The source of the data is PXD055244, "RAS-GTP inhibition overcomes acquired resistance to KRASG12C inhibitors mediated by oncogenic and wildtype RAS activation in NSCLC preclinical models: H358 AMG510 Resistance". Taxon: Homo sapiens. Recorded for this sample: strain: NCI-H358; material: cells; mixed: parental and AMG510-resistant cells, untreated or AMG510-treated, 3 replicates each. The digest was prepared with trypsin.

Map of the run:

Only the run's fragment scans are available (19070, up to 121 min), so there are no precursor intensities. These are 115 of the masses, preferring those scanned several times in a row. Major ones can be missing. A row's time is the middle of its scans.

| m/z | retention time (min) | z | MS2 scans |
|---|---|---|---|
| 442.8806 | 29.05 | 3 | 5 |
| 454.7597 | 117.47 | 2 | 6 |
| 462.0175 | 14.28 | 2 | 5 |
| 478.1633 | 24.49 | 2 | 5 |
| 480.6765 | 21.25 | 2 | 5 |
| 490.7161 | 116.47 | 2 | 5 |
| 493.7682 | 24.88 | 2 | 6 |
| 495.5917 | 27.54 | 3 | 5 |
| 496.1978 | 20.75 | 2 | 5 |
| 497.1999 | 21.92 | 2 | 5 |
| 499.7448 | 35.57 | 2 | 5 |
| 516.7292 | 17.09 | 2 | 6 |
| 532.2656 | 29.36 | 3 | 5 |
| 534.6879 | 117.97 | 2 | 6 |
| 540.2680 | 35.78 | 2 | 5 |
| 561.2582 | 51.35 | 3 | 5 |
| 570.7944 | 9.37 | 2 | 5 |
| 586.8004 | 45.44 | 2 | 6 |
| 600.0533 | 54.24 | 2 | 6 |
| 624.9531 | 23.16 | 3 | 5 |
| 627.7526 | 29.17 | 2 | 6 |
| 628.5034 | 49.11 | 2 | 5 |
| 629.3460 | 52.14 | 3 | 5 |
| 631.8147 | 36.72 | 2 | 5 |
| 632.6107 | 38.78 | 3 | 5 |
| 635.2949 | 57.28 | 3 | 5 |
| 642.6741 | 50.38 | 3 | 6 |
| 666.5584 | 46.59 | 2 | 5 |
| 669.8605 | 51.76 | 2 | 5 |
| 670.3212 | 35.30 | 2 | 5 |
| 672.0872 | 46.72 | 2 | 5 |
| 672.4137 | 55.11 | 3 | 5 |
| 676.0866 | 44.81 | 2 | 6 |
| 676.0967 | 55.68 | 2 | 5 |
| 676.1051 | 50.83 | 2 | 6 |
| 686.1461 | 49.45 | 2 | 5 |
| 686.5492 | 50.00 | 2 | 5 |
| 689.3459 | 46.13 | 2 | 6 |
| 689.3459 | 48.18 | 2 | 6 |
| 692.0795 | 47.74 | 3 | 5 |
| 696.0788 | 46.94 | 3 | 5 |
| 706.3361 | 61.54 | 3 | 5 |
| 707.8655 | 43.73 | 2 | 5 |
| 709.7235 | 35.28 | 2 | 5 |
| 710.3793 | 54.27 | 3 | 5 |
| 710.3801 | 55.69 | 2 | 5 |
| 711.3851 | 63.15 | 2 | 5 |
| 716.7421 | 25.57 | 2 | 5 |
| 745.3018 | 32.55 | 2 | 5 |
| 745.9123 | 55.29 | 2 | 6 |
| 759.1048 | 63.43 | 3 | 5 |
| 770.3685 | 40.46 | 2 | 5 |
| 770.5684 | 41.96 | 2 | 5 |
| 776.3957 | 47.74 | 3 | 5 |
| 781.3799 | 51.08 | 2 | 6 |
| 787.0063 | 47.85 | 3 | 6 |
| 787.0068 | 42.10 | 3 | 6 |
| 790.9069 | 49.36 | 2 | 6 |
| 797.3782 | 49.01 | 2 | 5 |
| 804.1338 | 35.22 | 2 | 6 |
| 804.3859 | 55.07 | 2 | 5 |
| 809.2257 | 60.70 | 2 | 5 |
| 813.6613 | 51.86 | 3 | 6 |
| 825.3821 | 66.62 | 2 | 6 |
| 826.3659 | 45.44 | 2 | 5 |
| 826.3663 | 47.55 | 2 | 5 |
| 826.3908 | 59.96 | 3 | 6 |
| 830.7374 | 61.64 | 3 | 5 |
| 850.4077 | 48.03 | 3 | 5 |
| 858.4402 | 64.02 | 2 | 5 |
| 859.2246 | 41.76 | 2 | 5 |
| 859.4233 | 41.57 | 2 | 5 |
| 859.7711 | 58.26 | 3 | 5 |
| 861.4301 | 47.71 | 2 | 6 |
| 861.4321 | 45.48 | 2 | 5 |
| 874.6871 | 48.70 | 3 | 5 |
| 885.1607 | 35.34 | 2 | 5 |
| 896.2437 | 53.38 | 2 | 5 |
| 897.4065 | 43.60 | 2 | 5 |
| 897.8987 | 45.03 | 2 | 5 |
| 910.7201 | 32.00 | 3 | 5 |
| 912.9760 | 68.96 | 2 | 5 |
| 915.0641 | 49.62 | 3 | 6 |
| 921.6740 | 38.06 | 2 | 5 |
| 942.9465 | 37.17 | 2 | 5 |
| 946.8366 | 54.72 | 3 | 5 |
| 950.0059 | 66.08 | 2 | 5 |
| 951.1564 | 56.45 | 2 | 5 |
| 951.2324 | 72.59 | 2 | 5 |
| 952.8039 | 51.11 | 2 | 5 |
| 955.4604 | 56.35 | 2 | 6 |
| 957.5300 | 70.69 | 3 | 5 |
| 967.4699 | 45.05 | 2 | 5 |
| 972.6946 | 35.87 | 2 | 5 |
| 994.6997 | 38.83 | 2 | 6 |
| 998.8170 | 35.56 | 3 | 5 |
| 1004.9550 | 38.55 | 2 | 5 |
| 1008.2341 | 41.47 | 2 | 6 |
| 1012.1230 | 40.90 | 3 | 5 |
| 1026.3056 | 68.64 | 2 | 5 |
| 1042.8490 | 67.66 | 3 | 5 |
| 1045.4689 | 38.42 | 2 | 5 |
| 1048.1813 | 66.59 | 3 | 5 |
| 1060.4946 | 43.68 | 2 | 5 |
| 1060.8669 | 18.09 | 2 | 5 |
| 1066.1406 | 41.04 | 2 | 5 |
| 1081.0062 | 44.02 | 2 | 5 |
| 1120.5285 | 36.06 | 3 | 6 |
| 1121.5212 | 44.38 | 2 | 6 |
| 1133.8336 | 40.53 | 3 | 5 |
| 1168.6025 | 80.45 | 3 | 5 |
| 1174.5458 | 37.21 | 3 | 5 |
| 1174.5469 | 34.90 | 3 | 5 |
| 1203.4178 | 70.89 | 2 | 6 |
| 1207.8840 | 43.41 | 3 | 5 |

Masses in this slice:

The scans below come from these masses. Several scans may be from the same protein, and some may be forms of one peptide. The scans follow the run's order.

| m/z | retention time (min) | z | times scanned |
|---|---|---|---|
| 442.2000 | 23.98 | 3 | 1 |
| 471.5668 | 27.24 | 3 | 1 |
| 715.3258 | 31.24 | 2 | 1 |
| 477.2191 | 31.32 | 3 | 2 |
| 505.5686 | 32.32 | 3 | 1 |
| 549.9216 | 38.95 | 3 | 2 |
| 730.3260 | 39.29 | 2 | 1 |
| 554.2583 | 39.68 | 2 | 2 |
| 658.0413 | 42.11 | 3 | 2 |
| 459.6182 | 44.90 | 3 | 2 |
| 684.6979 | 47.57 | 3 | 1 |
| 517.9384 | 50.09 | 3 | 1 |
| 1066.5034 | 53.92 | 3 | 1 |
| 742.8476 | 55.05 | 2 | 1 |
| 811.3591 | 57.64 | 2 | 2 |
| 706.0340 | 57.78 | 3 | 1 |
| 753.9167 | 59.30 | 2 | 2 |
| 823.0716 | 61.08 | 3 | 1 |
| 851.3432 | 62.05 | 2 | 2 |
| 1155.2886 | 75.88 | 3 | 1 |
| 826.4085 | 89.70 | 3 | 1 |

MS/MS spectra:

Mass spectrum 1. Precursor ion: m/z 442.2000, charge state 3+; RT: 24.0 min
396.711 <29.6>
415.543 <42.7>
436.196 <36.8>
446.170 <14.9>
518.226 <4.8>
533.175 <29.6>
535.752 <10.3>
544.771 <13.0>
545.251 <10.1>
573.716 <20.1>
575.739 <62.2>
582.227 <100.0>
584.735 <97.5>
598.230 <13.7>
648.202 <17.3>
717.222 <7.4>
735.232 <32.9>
Labelled peaks: b_4(2+) (396.711), prec-18(3+) (436.196), y_6(2+) (446.170), b_5(2+) (518.226), y_3 (533.175), b_6(2+) (575.739), y_4 (648.202), y_5-18 (717.222), y_5 (735.232)
Top candidate: [TMTpro]-ERSDY[Phospho]DR
Assignment confidence: high
Protein: Serrate RNA effector molecule homolog (SRRT, Q9BXP5)

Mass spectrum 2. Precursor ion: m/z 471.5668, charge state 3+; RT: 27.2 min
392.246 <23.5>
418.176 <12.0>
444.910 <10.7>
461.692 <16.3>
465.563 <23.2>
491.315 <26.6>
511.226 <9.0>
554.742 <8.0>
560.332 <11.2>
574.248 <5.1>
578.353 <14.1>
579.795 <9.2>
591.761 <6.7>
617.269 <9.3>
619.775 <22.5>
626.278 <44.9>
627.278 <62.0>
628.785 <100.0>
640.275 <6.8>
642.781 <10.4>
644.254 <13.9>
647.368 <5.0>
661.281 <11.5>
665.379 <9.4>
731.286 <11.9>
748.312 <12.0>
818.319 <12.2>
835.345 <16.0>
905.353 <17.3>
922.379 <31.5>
Labelled peaks: b_1 (392.246), y_6(2+) (418.176), y_7(2+) (461.692), prec-18(3+) (465.563), b_2 (491.315), y_8(2+) (511.226), b_3-18 (560.332), y_3 (574.248), y_4-17 (644.254), b_4-18 (647.368), y_4 (661.281), b_4 (665.379), y_5-17 (731.286), y_5 (748.312), y_6-17 (818.319), y_6 (835.345), y_7-17 (905.353), y_7 (922.379)
Top candidate: [TMTpro]-SVSSSSY[Phospho]RR
Assignment confidence: very high
Protein: Vimentin (VIM, P08670)

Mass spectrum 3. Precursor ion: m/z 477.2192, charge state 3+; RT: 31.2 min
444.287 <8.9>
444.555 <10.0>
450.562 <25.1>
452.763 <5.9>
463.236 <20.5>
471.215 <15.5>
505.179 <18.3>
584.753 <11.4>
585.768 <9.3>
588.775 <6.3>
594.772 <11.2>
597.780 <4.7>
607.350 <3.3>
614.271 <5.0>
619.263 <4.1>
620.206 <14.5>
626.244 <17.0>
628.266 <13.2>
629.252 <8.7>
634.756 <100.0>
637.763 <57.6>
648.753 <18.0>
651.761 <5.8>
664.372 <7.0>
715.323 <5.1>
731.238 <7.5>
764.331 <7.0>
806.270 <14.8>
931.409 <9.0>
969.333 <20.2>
Labelled peaks: prec-98(3+) (444.555), b_5(2+) (463.236), prec-18(3+) (471.215), y_3 (505.179), b_6(2+) (584.753), b_2-17 (607.350), b_7-18(2+) (619.263), y_4 (620.206), b_7(2+) (628.266), b_3-17 (664.372), prec(2+) (715.323), y_5-18 (731.238), y_6 (806.270), y_7 (969.333)
Top candidate: [TMTpro]-RYGEDY[Phospho]SR
Assignment confidence: very high
Protein: Epsin-3 (EPN3, Q9H201)

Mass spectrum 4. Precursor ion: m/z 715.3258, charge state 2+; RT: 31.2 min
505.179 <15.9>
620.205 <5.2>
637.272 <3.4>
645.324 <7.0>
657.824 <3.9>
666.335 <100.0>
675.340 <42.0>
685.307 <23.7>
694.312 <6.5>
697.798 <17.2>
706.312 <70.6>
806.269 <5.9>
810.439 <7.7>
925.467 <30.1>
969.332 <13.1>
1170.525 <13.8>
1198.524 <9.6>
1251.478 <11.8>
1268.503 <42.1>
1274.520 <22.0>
The same neutral mass as scan 3, in a different charge state and at about the same time. The peaks in common include that scan's y_3, y_4, y_6 and y_7.
Labelled peaks: y_3 (505.179), y_4 (620.205), prec-98(2+) (666.335), prec-18(2+) (706.312), y_6 (806.269), b_4 (810.439), b_5 (925.467), y_7 (969.332)
Top candidate: [TMTpro]-RYGEDY[Phospho]SR
Assignment confidence: very high
Protein: Epsin-3 (EPN3, Q9H201)

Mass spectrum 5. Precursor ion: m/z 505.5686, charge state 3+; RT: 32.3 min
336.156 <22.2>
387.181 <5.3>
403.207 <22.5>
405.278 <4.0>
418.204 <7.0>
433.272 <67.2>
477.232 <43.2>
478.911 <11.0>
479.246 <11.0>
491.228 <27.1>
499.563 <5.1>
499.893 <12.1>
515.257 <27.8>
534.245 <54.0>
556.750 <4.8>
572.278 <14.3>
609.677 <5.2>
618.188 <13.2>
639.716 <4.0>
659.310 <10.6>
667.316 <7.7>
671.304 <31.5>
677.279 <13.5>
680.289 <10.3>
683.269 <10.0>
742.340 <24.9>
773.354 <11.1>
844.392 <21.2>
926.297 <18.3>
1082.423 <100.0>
Labelled peaks: y_6(2+) (336.156), y_4 (403.207), a_1 (405.278), b_1 (433.272), b_5(2+) (491.228), prec-18(3+) (499.563), prec-17(3+) (499.893), y_5 (534.245), b_6(2+) (556.750), y_6 (671.304), y_7 (742.340), b_3 (773.354), b_4 (844.392), y_9 (1082.423)
Top candidate: [TMTpro]-QPY[Phospho]AHMNGGR
Assignment confidence: very high
Protein: Insulin-like growth factor 1 receptor (IGF1R, P08069)

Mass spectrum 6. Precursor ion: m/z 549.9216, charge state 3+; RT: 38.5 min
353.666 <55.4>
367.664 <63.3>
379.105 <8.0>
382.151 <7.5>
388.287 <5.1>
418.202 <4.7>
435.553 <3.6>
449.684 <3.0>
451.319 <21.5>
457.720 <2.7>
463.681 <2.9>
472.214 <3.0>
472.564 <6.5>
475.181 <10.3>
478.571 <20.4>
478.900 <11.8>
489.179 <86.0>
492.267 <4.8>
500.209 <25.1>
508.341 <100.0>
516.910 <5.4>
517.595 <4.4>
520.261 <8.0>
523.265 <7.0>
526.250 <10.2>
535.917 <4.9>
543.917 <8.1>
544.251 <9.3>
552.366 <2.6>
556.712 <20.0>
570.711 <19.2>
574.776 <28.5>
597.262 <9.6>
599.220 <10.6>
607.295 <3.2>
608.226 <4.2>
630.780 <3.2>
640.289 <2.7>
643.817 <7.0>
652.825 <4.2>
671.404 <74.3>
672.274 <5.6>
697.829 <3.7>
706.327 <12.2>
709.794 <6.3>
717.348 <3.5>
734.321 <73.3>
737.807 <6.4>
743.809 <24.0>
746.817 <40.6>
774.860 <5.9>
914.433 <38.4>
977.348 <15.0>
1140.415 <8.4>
Labelled peaks: b_6(2+) (367.664), y_7(3+) (435.553), y_1 (451.319), y_4(2+) (457.720), a_4 (472.214), b_7(2+) (489.179), b_4 (500.209), y_2 (508.341), y_9(3+) (516.910), ERPH internal (520.261), y_5(2+) (526.250), prec-18(3+) (543.917), prec-18(3+) isotope (544.251), b_8(2+) (570.711), y_6(2+) (574.776), b_5 (597.262), b_9(2+) (599.220), y_7(2+) (652.825), y_3 (671.404), a_6 (706.327), y_8(2+) (717.348), b_6 (734.321), y_9(2+) (774.860), y_4 (914.433), b_7 (977.348), b_8 (1140.415)
Top candidate: [Acetyl]-GDERPHY[Phospho]YGK[TMTpro]
Assignment confidence: very high
Protein: Choline transporter-like protein 2 (SLC44A2, Q8IWA5)

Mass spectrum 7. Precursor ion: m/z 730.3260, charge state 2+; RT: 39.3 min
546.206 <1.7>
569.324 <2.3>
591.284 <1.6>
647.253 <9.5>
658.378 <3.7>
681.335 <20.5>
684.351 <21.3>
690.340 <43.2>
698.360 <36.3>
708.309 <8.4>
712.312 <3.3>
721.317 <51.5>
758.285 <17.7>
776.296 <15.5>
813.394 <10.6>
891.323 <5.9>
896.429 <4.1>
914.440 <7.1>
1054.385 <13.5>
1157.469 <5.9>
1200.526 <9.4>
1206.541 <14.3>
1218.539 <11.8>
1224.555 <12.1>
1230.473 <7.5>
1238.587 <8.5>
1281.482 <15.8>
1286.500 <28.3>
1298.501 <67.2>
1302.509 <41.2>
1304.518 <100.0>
Labelled peaks: y_3 (546.206), b_2 (569.324), y_4 (647.253), prec-98(2+) (681.335), b_3 (684.351), prec-18(2+) (721.317), y_5-18 (758.285), y_5 (776.296), b_4 (813.394), y_6 (891.323), b_5-18 (896.429), b_5 (914.440), y_7 (1054.385), b_6 (1157.469)
Top candidate: [TMTpro]-TYDETY[Phospho]QR
Assignment confidence: very high
Protein: Protein phosphatase 1 regulatory subunit 12A (PPP1R12A, O14974)

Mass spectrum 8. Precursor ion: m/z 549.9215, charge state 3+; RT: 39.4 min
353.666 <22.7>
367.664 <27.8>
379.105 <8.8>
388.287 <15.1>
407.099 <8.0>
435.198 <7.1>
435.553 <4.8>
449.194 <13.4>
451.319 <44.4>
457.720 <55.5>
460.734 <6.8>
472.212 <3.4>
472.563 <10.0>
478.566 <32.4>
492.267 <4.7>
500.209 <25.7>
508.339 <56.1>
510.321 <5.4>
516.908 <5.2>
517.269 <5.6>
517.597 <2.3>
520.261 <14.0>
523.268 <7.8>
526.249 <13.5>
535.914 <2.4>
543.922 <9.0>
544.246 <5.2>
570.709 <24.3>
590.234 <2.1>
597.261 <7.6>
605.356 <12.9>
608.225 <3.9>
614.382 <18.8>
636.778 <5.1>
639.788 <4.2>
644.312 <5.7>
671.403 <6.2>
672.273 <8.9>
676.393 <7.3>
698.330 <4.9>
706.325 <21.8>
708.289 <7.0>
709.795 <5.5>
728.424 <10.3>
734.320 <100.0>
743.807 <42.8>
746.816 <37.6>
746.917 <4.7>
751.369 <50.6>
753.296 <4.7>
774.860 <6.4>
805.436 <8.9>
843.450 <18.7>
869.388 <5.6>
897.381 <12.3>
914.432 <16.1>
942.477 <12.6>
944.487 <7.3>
Same precursor as scan 6. A modification may sit on another residue here, which would move the fragments between the two sites. Recurring here: scan 6's y_1, y_2, y_4, y_4(2+), y_5(2+), y_7(3+), y_9(2+) and y_9(3+).
Labelled peaks: b_6(2+) (367.664), YY[Phospho]-28 internal (379.105), YY[Phospho] internal (407.099), y_7(3+) (435.553), b_7(2+) (449.194), y_1 (451.319), y_4(2+) (457.720), a_4 (472.212), y_8(3+) (478.566), b_4 (500.209), y_2 (508.339), y_9(3+) (516.908), ERPH internal (520.261), y_5(2+) (526.249), prec-18(3+) (543.922), prec-17(3+) (544.246), b_8(2+) (570.709), b_5 (597.261), y_7-17(2+) (644.312), a_6 (706.325), b_6 (734.320), y_3 (751.369), y_9(2+) (774.860), a_7 (869.388), b_7 (897.381), y_4 (914.432)
Top candidate: [Acetyl]-GDERPHYY[Phospho]GK[TMTpro]
Assignment confidence: very high
Protein: Choline transporter-like protein 2 (SLC44A2, Q8IWA5)

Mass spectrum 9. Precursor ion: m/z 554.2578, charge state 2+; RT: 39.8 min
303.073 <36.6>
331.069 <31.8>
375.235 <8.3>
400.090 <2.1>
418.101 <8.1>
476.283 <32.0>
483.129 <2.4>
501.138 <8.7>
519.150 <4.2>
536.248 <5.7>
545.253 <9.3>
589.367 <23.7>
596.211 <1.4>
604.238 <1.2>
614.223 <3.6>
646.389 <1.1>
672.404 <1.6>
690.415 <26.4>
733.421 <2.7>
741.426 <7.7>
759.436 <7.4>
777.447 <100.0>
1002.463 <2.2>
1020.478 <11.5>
Labelled peaks: none made
Top candidate: unknown

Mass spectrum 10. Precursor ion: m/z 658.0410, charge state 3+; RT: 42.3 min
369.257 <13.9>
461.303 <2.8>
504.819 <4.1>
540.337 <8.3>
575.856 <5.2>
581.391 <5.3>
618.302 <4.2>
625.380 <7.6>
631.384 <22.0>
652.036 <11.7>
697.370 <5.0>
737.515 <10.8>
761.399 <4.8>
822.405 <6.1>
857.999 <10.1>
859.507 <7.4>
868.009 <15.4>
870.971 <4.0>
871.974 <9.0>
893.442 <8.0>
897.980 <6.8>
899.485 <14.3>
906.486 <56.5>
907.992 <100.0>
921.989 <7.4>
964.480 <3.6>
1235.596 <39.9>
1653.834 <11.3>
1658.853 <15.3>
Labelled peaks: b_1(2+) (369.257), b_3(2+) (461.303), b_4(2+) (504.819), b_5(2+) (540.337), b_6(2+) (575.856), y_8(2+) (618.302), prec-98(3+) (625.380), prec-18(3+) (652.036), b_7(2+) (697.370), b_1 (737.515), b_8(2+) (761.399), y_3 (822.405), y_4 (893.442), y_5 (964.480), y_8 (1235.596)
Top candidate: [TMTpro]-K[TMTpro]PSSAAY[Phospho]QK[TMTpro]
Assignment confidence: very high
Protein: Syndecan-2 (SDC2, P34741)

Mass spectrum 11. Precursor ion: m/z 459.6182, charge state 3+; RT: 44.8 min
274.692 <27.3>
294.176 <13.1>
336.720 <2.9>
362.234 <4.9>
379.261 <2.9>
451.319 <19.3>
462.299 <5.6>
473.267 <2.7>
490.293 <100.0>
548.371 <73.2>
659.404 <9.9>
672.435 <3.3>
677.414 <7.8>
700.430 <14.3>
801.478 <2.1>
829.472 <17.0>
Labelled peaks: y_2(2+) (274.692), b_1 (362.234), y_1 (451.319), a_2 (462.299), b_2-17 (473.267), b_2 (490.293), y_2 (548.371), y_3-18 (659.404), a_4 (672.435), y_3 (677.414), b_4 (700.430), a_5 (801.478), b_5 (829.472)
Top candidate: [TMTpro]-GQPLEPK[TMTpro]
Assignment confidence: high

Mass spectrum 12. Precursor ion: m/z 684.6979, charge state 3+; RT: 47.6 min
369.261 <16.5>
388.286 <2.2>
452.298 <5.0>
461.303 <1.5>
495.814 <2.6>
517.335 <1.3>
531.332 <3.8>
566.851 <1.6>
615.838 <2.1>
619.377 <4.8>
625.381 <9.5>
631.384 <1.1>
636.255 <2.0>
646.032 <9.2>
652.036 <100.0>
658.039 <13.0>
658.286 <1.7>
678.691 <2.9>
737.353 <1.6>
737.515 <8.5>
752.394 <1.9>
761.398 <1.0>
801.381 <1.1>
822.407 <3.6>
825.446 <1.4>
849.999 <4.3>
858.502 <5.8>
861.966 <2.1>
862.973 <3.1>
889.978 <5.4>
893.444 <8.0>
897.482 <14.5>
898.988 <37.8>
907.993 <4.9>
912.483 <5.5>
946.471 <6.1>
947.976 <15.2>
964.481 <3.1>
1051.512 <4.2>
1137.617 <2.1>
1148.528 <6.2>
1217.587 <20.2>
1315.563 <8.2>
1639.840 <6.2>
Compared with scan 10, this peptide measures about 79.97 Da heavier. Shared peaks include that scan's b_1, b_1(2+), y_3, y_4 and y_5. Shifted by that mass, divided by the ion's charge: scan 10's b_6(2+) to 615.838, b_7(2+) to 737.353, b_8(2+) to 801.381, y_8 to 1315.563, y_8(2+) to 658.286.
Labelled peaks: b_1(2+) (369.261), b_3-98(2+) (452.298), b_4-98(2+) (495.814), b_5-98(2+) (531.332), b_6-98(2+) (566.851), b_6(2+) (615.838), prec-98(3+) (652.036), y_8(2+) (658.286), prec-18(3+) (678.691), b_7(2+) (737.353), b_1 (737.515), b_8-98(2+) (752.394), b_8(2+) (801.381), y_3 (822.407), y_4 (893.444), y_5 (964.481), y_6 (1051.512), y_8-98 (1217.587), y_8 (1315.563)
Top candidate: [TMTpro]-K[TMTpro]PS[Phospho]SAAY[Phospho]QK[TMTpro]
Assignment confidence: high
Protein: Syndecan-2 (SDC2, P34741)

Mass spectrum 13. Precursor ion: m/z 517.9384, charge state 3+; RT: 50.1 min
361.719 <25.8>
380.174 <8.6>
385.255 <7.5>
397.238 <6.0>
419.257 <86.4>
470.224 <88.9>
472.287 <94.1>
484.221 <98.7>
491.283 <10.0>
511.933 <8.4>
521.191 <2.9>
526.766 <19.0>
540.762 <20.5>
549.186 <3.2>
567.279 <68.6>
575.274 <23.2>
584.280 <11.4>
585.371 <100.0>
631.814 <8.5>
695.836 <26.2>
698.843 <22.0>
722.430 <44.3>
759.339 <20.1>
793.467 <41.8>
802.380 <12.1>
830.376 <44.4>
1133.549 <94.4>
Labelled peaks: y_6(2+) (361.719), y_3 (385.255), y_7(2+) (397.238), b_1 (419.257), y_4 (472.287), b_5(2+) (484.221), prec-18(3+) (511.933), b_6(2+) (540.762), PY[Phospho]AH internal (549.186), y_9(2+) (567.279), b_7-18(2+) (575.274), b_7(2+) (584.280), y_5 (585.371), b_8-18(2+) (631.814), y_6 (722.430), b_3 (759.339), y_7 (793.467), a_4 (802.380), b_4 (830.376), y_9 (1133.549)
Top candidate: [TMTpro]-NPY[Phospho]AHISIPR
Assignment confidence: very high
Protein: Cysteine-rich tail protein 1 (CYSRT1, A8MQ03)

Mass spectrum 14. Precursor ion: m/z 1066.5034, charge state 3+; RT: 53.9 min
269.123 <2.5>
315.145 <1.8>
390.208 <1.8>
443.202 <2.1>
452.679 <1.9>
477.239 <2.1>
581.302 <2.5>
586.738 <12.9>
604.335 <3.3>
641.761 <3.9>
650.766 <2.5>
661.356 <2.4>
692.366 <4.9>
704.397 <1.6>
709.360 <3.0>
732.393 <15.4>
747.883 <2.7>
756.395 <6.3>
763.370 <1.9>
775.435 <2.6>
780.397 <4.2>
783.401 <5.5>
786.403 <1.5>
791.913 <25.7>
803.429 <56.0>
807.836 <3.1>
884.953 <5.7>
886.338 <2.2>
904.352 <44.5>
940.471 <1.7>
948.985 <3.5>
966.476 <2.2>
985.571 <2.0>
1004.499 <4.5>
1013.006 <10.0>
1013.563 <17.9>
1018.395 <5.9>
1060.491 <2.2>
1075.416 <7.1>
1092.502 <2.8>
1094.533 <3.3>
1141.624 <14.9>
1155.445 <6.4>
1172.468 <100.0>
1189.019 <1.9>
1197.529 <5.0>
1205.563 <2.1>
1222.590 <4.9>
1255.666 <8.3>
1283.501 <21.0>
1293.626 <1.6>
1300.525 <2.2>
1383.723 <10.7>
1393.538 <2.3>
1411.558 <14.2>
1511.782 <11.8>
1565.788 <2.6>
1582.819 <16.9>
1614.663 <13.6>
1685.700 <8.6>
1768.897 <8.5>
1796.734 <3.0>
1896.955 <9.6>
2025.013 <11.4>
Labelled peaks: PGN internal (269.123), WQ internal (315.145), y_3 (390.208), WQQ internal (443.202), y_7(2+) (452.679), y_4 (477.239), PIQNQ internal (581.302), y_10(2+) (586.738), b_3 (604.335), y_11-18(2+) (641.761), y_11(2+) (650.766), b_4 (661.356), a_5 (704.397), PIQNQQ internal (709.360), b_5 (732.393), a_6 (775.435), b_6-17 (786.403), b_6 (803.429), y_13(2+) (807.836), y_7-18 (886.338), y_7 (904.352), a_8 (985.571), b_8 (1013.563), y_8 (1018.395), prec-17(3+) (1060.491), y_9 (1075.416), b_9 (1141.624), y_10-17 (1155.445), y_10 (1172.468), y_20-17(2+) (1189.019), y_20(2+) (1197.529), b_10 (1255.666), y_11-17 (1283.501), y_11 (1300.525), b_11 (1383.723), y_12-17 (1411.558), b_12 (1511.782), b_13-17 (1565.788), b_13 (1582.819), y_13 (1614.663), y_14 (1685.700), b_14 (1768.897), y_15-17 (1796.734), b_15 (1896.955), b_16 (2025.013)
Top candidate: [TMTpro]-GNQGAAPIQNQQAWQQPGNPY[Phospho]SSSQR at M+1
Assignment confidence: very high
Protein: Cysteine-rich tail protein 1 (CYSRT1, A8MQ03)

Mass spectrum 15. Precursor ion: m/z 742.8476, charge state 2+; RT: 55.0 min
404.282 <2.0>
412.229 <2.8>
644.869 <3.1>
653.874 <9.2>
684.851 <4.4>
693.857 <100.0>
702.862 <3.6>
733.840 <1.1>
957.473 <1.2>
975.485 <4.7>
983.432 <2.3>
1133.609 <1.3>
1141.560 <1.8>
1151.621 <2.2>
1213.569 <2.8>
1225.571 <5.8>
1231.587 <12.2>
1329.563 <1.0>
Labelled peaks: b_1 (404.282), y_4-98 (412.229), prec-98(2+) (693.857), prec-18(2+) (733.840), b_5-18 (957.473), b_5 (975.485), y_8-98 (983.432), b_7-98 (1141.560)
Top candidate: [TMTpro]-VIY[Phospho]SQPS[Phospho]AR
Assignment confidence: high
Protein: Junctional adhesion molecule A (F11R, Q9Y624)

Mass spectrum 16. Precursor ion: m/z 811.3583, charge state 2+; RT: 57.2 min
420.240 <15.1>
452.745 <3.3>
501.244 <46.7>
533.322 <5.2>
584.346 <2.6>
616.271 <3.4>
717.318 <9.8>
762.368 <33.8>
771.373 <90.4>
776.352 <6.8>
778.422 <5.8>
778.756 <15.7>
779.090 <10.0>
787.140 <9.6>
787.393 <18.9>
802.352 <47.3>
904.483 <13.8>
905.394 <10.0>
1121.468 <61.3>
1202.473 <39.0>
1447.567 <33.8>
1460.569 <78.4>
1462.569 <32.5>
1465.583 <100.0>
Labelled peaks: b_1 (420.240), y_3 (501.244), b_2 (533.322), y_4 (616.271), y_5 (717.318), prec-98(2+) (762.368), b_3 (776.352), prec-18(2+) (802.352), b_4 (905.394), b_6 (1121.468), y_8 (1202.473)
Top candidate: [TMTpro]-DIY[Phospho]ETDYYR
Assignment confidence: very high
Protein: Insulin-like growth factor 1 receptor (IGF1R, P08069) (or a close relative)

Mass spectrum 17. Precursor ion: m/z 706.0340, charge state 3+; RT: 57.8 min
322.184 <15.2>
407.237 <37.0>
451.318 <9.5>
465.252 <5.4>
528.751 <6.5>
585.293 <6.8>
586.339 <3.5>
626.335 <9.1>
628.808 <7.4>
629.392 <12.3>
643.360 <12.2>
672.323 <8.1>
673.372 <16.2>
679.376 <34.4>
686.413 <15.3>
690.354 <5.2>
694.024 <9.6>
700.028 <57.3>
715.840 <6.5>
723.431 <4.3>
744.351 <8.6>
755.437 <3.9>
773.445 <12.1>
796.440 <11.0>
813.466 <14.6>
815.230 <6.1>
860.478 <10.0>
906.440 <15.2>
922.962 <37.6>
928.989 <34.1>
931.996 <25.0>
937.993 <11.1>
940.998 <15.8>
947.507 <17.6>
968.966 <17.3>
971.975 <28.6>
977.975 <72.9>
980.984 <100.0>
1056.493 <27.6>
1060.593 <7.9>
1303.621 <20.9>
Labelled peaks: y_6(2+) (322.184), y_8(2+) (407.237), y_9(2+) (528.751), y_10(2+) (585.293), y_5 (586.339), y_6-17 (626.335), y_11(2+) (628.808), b_4 (629.392), y_6 (643.360), y_12(2+) (672.323), prec-98(3+) (673.372), b_5 (686.413), prec-18(3+) (700.028), y_13(2+) (715.840), y_14(2+) (744.351), b_6-18 (755.437), b_6 (773.445), y_8-17 (796.440), y_8 (813.466), b_7 (860.478), b_16(2+) (922.962), b_8 (947.507), y_9 (1056.493), b_9 (1060.593), b_10 (1303.621)
Top candidate: [TMTpro]-PGGLGSSSLY[Phospho]GLGASRPR
Assignment confidence: very high
Protein: Keratin, type II cytoskeletal 7 (KRT7, P08729) (or a close relative)

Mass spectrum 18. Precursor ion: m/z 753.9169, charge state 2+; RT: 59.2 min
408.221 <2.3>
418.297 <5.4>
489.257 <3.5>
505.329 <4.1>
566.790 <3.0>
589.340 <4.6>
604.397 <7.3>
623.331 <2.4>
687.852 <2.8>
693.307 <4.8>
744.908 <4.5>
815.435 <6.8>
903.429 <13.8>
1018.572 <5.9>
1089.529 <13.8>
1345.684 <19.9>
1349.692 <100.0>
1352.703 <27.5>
Labelled peaks: b_1 (418.297), y_3 (489.257), b_2 (505.329), b_3 (604.397), prec-18(2+) (744.908), y_7 (903.429), b_7 (1018.572), y_9 (1089.529)
Top candidate: [TMTpro]-LSVPTSEWQR
Assignment confidence: high

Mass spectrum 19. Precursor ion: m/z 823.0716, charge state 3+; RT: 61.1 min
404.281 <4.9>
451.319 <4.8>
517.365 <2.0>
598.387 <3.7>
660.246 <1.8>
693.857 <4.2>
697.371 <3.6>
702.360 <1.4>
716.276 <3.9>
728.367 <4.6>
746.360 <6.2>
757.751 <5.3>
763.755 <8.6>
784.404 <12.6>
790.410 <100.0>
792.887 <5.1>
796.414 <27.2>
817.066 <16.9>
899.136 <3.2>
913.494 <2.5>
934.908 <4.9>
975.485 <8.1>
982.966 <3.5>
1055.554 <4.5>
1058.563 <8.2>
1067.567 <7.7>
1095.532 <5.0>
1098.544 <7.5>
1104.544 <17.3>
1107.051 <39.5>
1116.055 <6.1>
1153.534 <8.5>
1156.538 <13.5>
Labelled peaks: b_1 (404.281), y_1 (451.319), b_2 (517.365), y_2 (598.387), b_9(2+) (693.857), y_10-98(2+) (697.371), b_10-98(2+) (728.367), y_10(2+) (746.360), b_11-98(2+) (792.887), prec-17(3+) (817.066), y_5 (913.494), b_13(2+) (934.908), b_5 (975.485), y_14-98(2+) (982.966)
Top candidate: [TMTpro]-VIY[Phospho]SQPSARS[Phospho]EGEFK[TMTpro] at M+1
Assignment confidence: high
Runners-up: [TMTpro]-VIY[Phospho]SQPS[Phospho]ARSEGEFK[TMTpro] at M+1, very low
The site of the modification is ambiguous.
Protein: Junctional adhesion molecule A (F11R, Q9Y624)

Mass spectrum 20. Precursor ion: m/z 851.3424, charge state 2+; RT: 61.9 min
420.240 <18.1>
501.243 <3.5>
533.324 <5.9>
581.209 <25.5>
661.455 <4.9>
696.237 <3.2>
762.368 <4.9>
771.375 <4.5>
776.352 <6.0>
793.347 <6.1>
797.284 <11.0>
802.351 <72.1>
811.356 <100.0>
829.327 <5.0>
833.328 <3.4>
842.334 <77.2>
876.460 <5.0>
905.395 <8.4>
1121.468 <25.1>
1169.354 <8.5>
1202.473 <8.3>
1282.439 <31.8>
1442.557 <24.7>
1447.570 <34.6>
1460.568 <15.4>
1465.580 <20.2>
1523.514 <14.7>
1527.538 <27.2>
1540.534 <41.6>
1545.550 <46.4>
Relative to scan 16, the neutral mass is about 79.97 Da heavier. Recurring here: that scan's b_1, b_2, b_3, b_4 and b_6. Shifted by that mass: scan 16's y_3 to 581.209, y_4 to 696.237, y_5 to 797.284, y_8 to 1282.439.
Labelled peaks: b_1 (420.240), b_2 (533.324), y_3 (581.209), y_4 (696.237), b_3 (776.352), y_5 (797.284), prec-98(2+) (802.351), prec-18(2+) (842.334), b_4 (905.395), b_6 (1121.468), y_7 (1169.354), y_8 (1282.439)
Top candidate: [TMTpro]-DIY[Phospho]ETDYY[Phospho]R
Assignment confidence: low
Runners-up: [TMTpro]-DIY[Phospho]ETDY[Phospho]YR, very low
The site of the modification is ambiguous.
Protein: Insulin-like growth factor 1 receptor (IGF1R, P08069) (or a close relative)

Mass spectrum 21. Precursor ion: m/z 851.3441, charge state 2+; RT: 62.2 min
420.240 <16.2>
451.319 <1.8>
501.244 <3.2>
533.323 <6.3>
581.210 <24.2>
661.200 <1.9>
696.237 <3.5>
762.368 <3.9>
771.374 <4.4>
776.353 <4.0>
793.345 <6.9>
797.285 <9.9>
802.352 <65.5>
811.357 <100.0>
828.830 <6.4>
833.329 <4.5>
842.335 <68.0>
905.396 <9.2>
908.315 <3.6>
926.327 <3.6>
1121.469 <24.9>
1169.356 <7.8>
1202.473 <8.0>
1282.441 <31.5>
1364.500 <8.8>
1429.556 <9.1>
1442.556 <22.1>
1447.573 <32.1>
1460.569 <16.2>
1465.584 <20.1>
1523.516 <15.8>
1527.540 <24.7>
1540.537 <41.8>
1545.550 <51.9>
Compared with scan 16, the neutral mass is about 79.97 Da heavier. The peaks in common include that scan's b_1, b_2, b_3, b_4 and b_6. Shifted by that mass: that scan's y_3 to 581.210, y_4 to 696.237, y_5 to 797.285, y_8 to 1282.441.
Labelled peaks: b_1 (420.240), b_2 (533.323), y_3 (581.210), y_4 (696.237), b_3 (776.353), y_5 (797.285), prec-98(2+) (802.352), prec-18(2+) (842.335), b_4 (905.396), y_6-18 (908.315), y_6 (926.327), b_6 (1121.469), y_7 (1169.356), y_8 (1282.441), b_7 (1364.500)
Top candidate: [TMTpro]-DIY[Phospho]ETDY[Phospho]YR
Assignment confidence: high
Protein: Insulin-like growth factor 1 receptor (IGF1R, P08069) (or a close relative)

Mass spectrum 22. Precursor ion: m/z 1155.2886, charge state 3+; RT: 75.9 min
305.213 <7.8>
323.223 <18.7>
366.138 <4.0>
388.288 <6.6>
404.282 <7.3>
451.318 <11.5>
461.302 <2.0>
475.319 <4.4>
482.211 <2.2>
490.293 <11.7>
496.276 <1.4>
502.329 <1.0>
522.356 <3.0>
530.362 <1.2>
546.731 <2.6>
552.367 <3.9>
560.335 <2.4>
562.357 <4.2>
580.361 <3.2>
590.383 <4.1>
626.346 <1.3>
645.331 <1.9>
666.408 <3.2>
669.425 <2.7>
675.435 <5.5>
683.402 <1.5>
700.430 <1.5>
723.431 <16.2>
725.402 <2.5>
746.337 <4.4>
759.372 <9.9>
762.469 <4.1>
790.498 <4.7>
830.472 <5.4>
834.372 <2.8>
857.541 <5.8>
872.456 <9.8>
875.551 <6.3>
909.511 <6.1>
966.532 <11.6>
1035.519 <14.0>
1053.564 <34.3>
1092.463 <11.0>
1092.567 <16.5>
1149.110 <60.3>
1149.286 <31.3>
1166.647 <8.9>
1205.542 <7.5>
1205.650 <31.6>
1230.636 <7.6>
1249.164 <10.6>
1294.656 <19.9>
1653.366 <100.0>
Labelled peaks: y_1 (451.318), y_2 (552.367), b_3 (562.357), b_4 (675.435), y_14(2+) (1149.110), prec-17(3+) (1149.286), y_15(2+) (1205.650), y_16(2+) (1249.164)
Top candidate: [TMTpro]-ISGLQYSIPDTENQTLNY[Phospho]GK[TMTpro]TK[TMTpro] at M+1
Assignment confidence: low
Protein: Sickle tail protein homolog (KIAA1217, Q5T5P2), if the peptide is right

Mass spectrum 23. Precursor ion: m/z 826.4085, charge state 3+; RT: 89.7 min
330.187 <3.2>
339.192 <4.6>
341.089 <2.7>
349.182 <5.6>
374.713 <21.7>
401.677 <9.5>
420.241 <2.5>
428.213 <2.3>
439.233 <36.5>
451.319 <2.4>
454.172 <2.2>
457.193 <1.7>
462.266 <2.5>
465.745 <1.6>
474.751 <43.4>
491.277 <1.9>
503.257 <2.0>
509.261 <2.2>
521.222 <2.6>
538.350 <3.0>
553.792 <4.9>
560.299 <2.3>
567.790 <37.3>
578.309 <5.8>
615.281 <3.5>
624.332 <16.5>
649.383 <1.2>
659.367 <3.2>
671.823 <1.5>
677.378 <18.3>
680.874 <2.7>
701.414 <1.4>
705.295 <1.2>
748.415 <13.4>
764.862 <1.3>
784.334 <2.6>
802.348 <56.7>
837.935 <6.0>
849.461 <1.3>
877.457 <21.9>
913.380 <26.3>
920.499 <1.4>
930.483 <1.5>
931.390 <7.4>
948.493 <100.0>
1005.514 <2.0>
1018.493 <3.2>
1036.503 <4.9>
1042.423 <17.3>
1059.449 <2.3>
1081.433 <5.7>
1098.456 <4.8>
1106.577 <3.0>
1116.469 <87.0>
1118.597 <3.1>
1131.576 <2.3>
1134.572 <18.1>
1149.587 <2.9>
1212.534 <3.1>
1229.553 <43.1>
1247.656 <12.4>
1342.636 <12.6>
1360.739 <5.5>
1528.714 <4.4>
Labelled peaks: none made
Top candidate: unidentified

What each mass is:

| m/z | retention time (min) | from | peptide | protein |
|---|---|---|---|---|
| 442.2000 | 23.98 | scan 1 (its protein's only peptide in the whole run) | [TMTpro]-ERSDY[Phospho]DR | SRRT (rests on one peptide) |
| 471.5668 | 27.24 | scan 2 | [TMTpro]-SVSSSSY[Phospho]RR | VIM |
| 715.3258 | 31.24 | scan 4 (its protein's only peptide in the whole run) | [TMTpro]-RYGEDY[Phospho]SR | EPN3 (rests on one peptide) |
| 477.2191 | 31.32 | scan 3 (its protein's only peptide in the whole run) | [TMTpro]-RYGEDY[Phospho]SR | EPN3 (rests on one peptide) |
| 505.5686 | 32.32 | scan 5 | [TMTpro]-QPY[Phospho]AHMNGGR | IGF1R |
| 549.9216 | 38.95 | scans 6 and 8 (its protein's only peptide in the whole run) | [Acetyl]-GDERPHY[Phospho]YGK[TMTpro] | SLC44A2 (rests on one peptide) |
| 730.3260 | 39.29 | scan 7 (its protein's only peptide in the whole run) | [TMTpro]-TYDETY[Phospho]QR | PPP1R12A (rests on one peptide) |
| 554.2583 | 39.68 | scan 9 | unassigned | - |
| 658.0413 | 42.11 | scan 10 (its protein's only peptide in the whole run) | [TMTpro]-K[TMTpro]PSSAAY[Phospho]QK[TMTpro] | SDC2 (rests on one peptide) |
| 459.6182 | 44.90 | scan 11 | [TMTpro]-GQPLEPK[TMTpro] | - |
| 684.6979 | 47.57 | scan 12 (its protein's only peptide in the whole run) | [TMTpro]-K[TMTpro]PS[Phospho]SAAY[Phospho]QK[TMTpro] | SDC2 (rests on one peptide) |
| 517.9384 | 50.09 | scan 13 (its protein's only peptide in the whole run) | [TMTpro]-NPY[Phospho]AHISIPR | CYSRT1 (rests on one peptide) |
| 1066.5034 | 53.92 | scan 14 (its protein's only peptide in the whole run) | [TMTpro]-GNQGAAPIQNQQAWQQPGNPY[Phospho]SSSQR at M+1 | CYSRT1 (rests on one peptide) |
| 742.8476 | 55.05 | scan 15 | [TMTpro]-VIY[Phospho]SQPS[Phospho]AR | F11R |
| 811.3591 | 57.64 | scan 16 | [TMTpro]-DIY[Phospho]ETDYYR | IGF1R (or a close relative) |
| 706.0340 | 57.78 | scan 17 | [TMTpro]-PGGLGSSSLY[Phospho]GLGASRPR | KRT7 (or a close relative) |
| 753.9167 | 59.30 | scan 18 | [TMTpro]-LSVPTSEWQR | - |
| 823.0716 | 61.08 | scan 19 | [TMTpro]-VIY[Phospho]SQPSARS[Phospho]EGEFK[TMTpro] at M+1 (site uncertain) | F11R |
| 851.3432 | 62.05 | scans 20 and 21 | [TMTpro]-DIY[Phospho]ETDY[Phospho]YR | IGF1R (or a close relative) |
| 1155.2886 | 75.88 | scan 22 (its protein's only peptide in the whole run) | [TMTpro]-ISGLQYSIPDTENQTLNY[Phospho]GK[TMTpro]TK[TMTpro] at M+1 (uncertain) | KIAA1217, if the peptide is right (rests on one peptide) |
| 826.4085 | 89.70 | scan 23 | unassigned | - |

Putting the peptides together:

- Scans 5, 16, 20 and 21: 2 peptides of Insulin-like growth factor 1 receptor (IGF1R, P08069). These scans cover residues 1159-1167 and 1344-1353 of its 1367 residues. 1 of the peptides could also come from a close relative.
- Scans 13 and 14: 2 peptides of Cysteine-rich tail protein 1 (CYSRT1, A8MQ03). These scans cover residues 10-19 and 71-96 of its 144 residues.
- Scans 15 and 19: 2 peptides of Junctional adhesion molecule A (F11R, Q9Y624). These scans cover residues 278-292 of its 299 residues.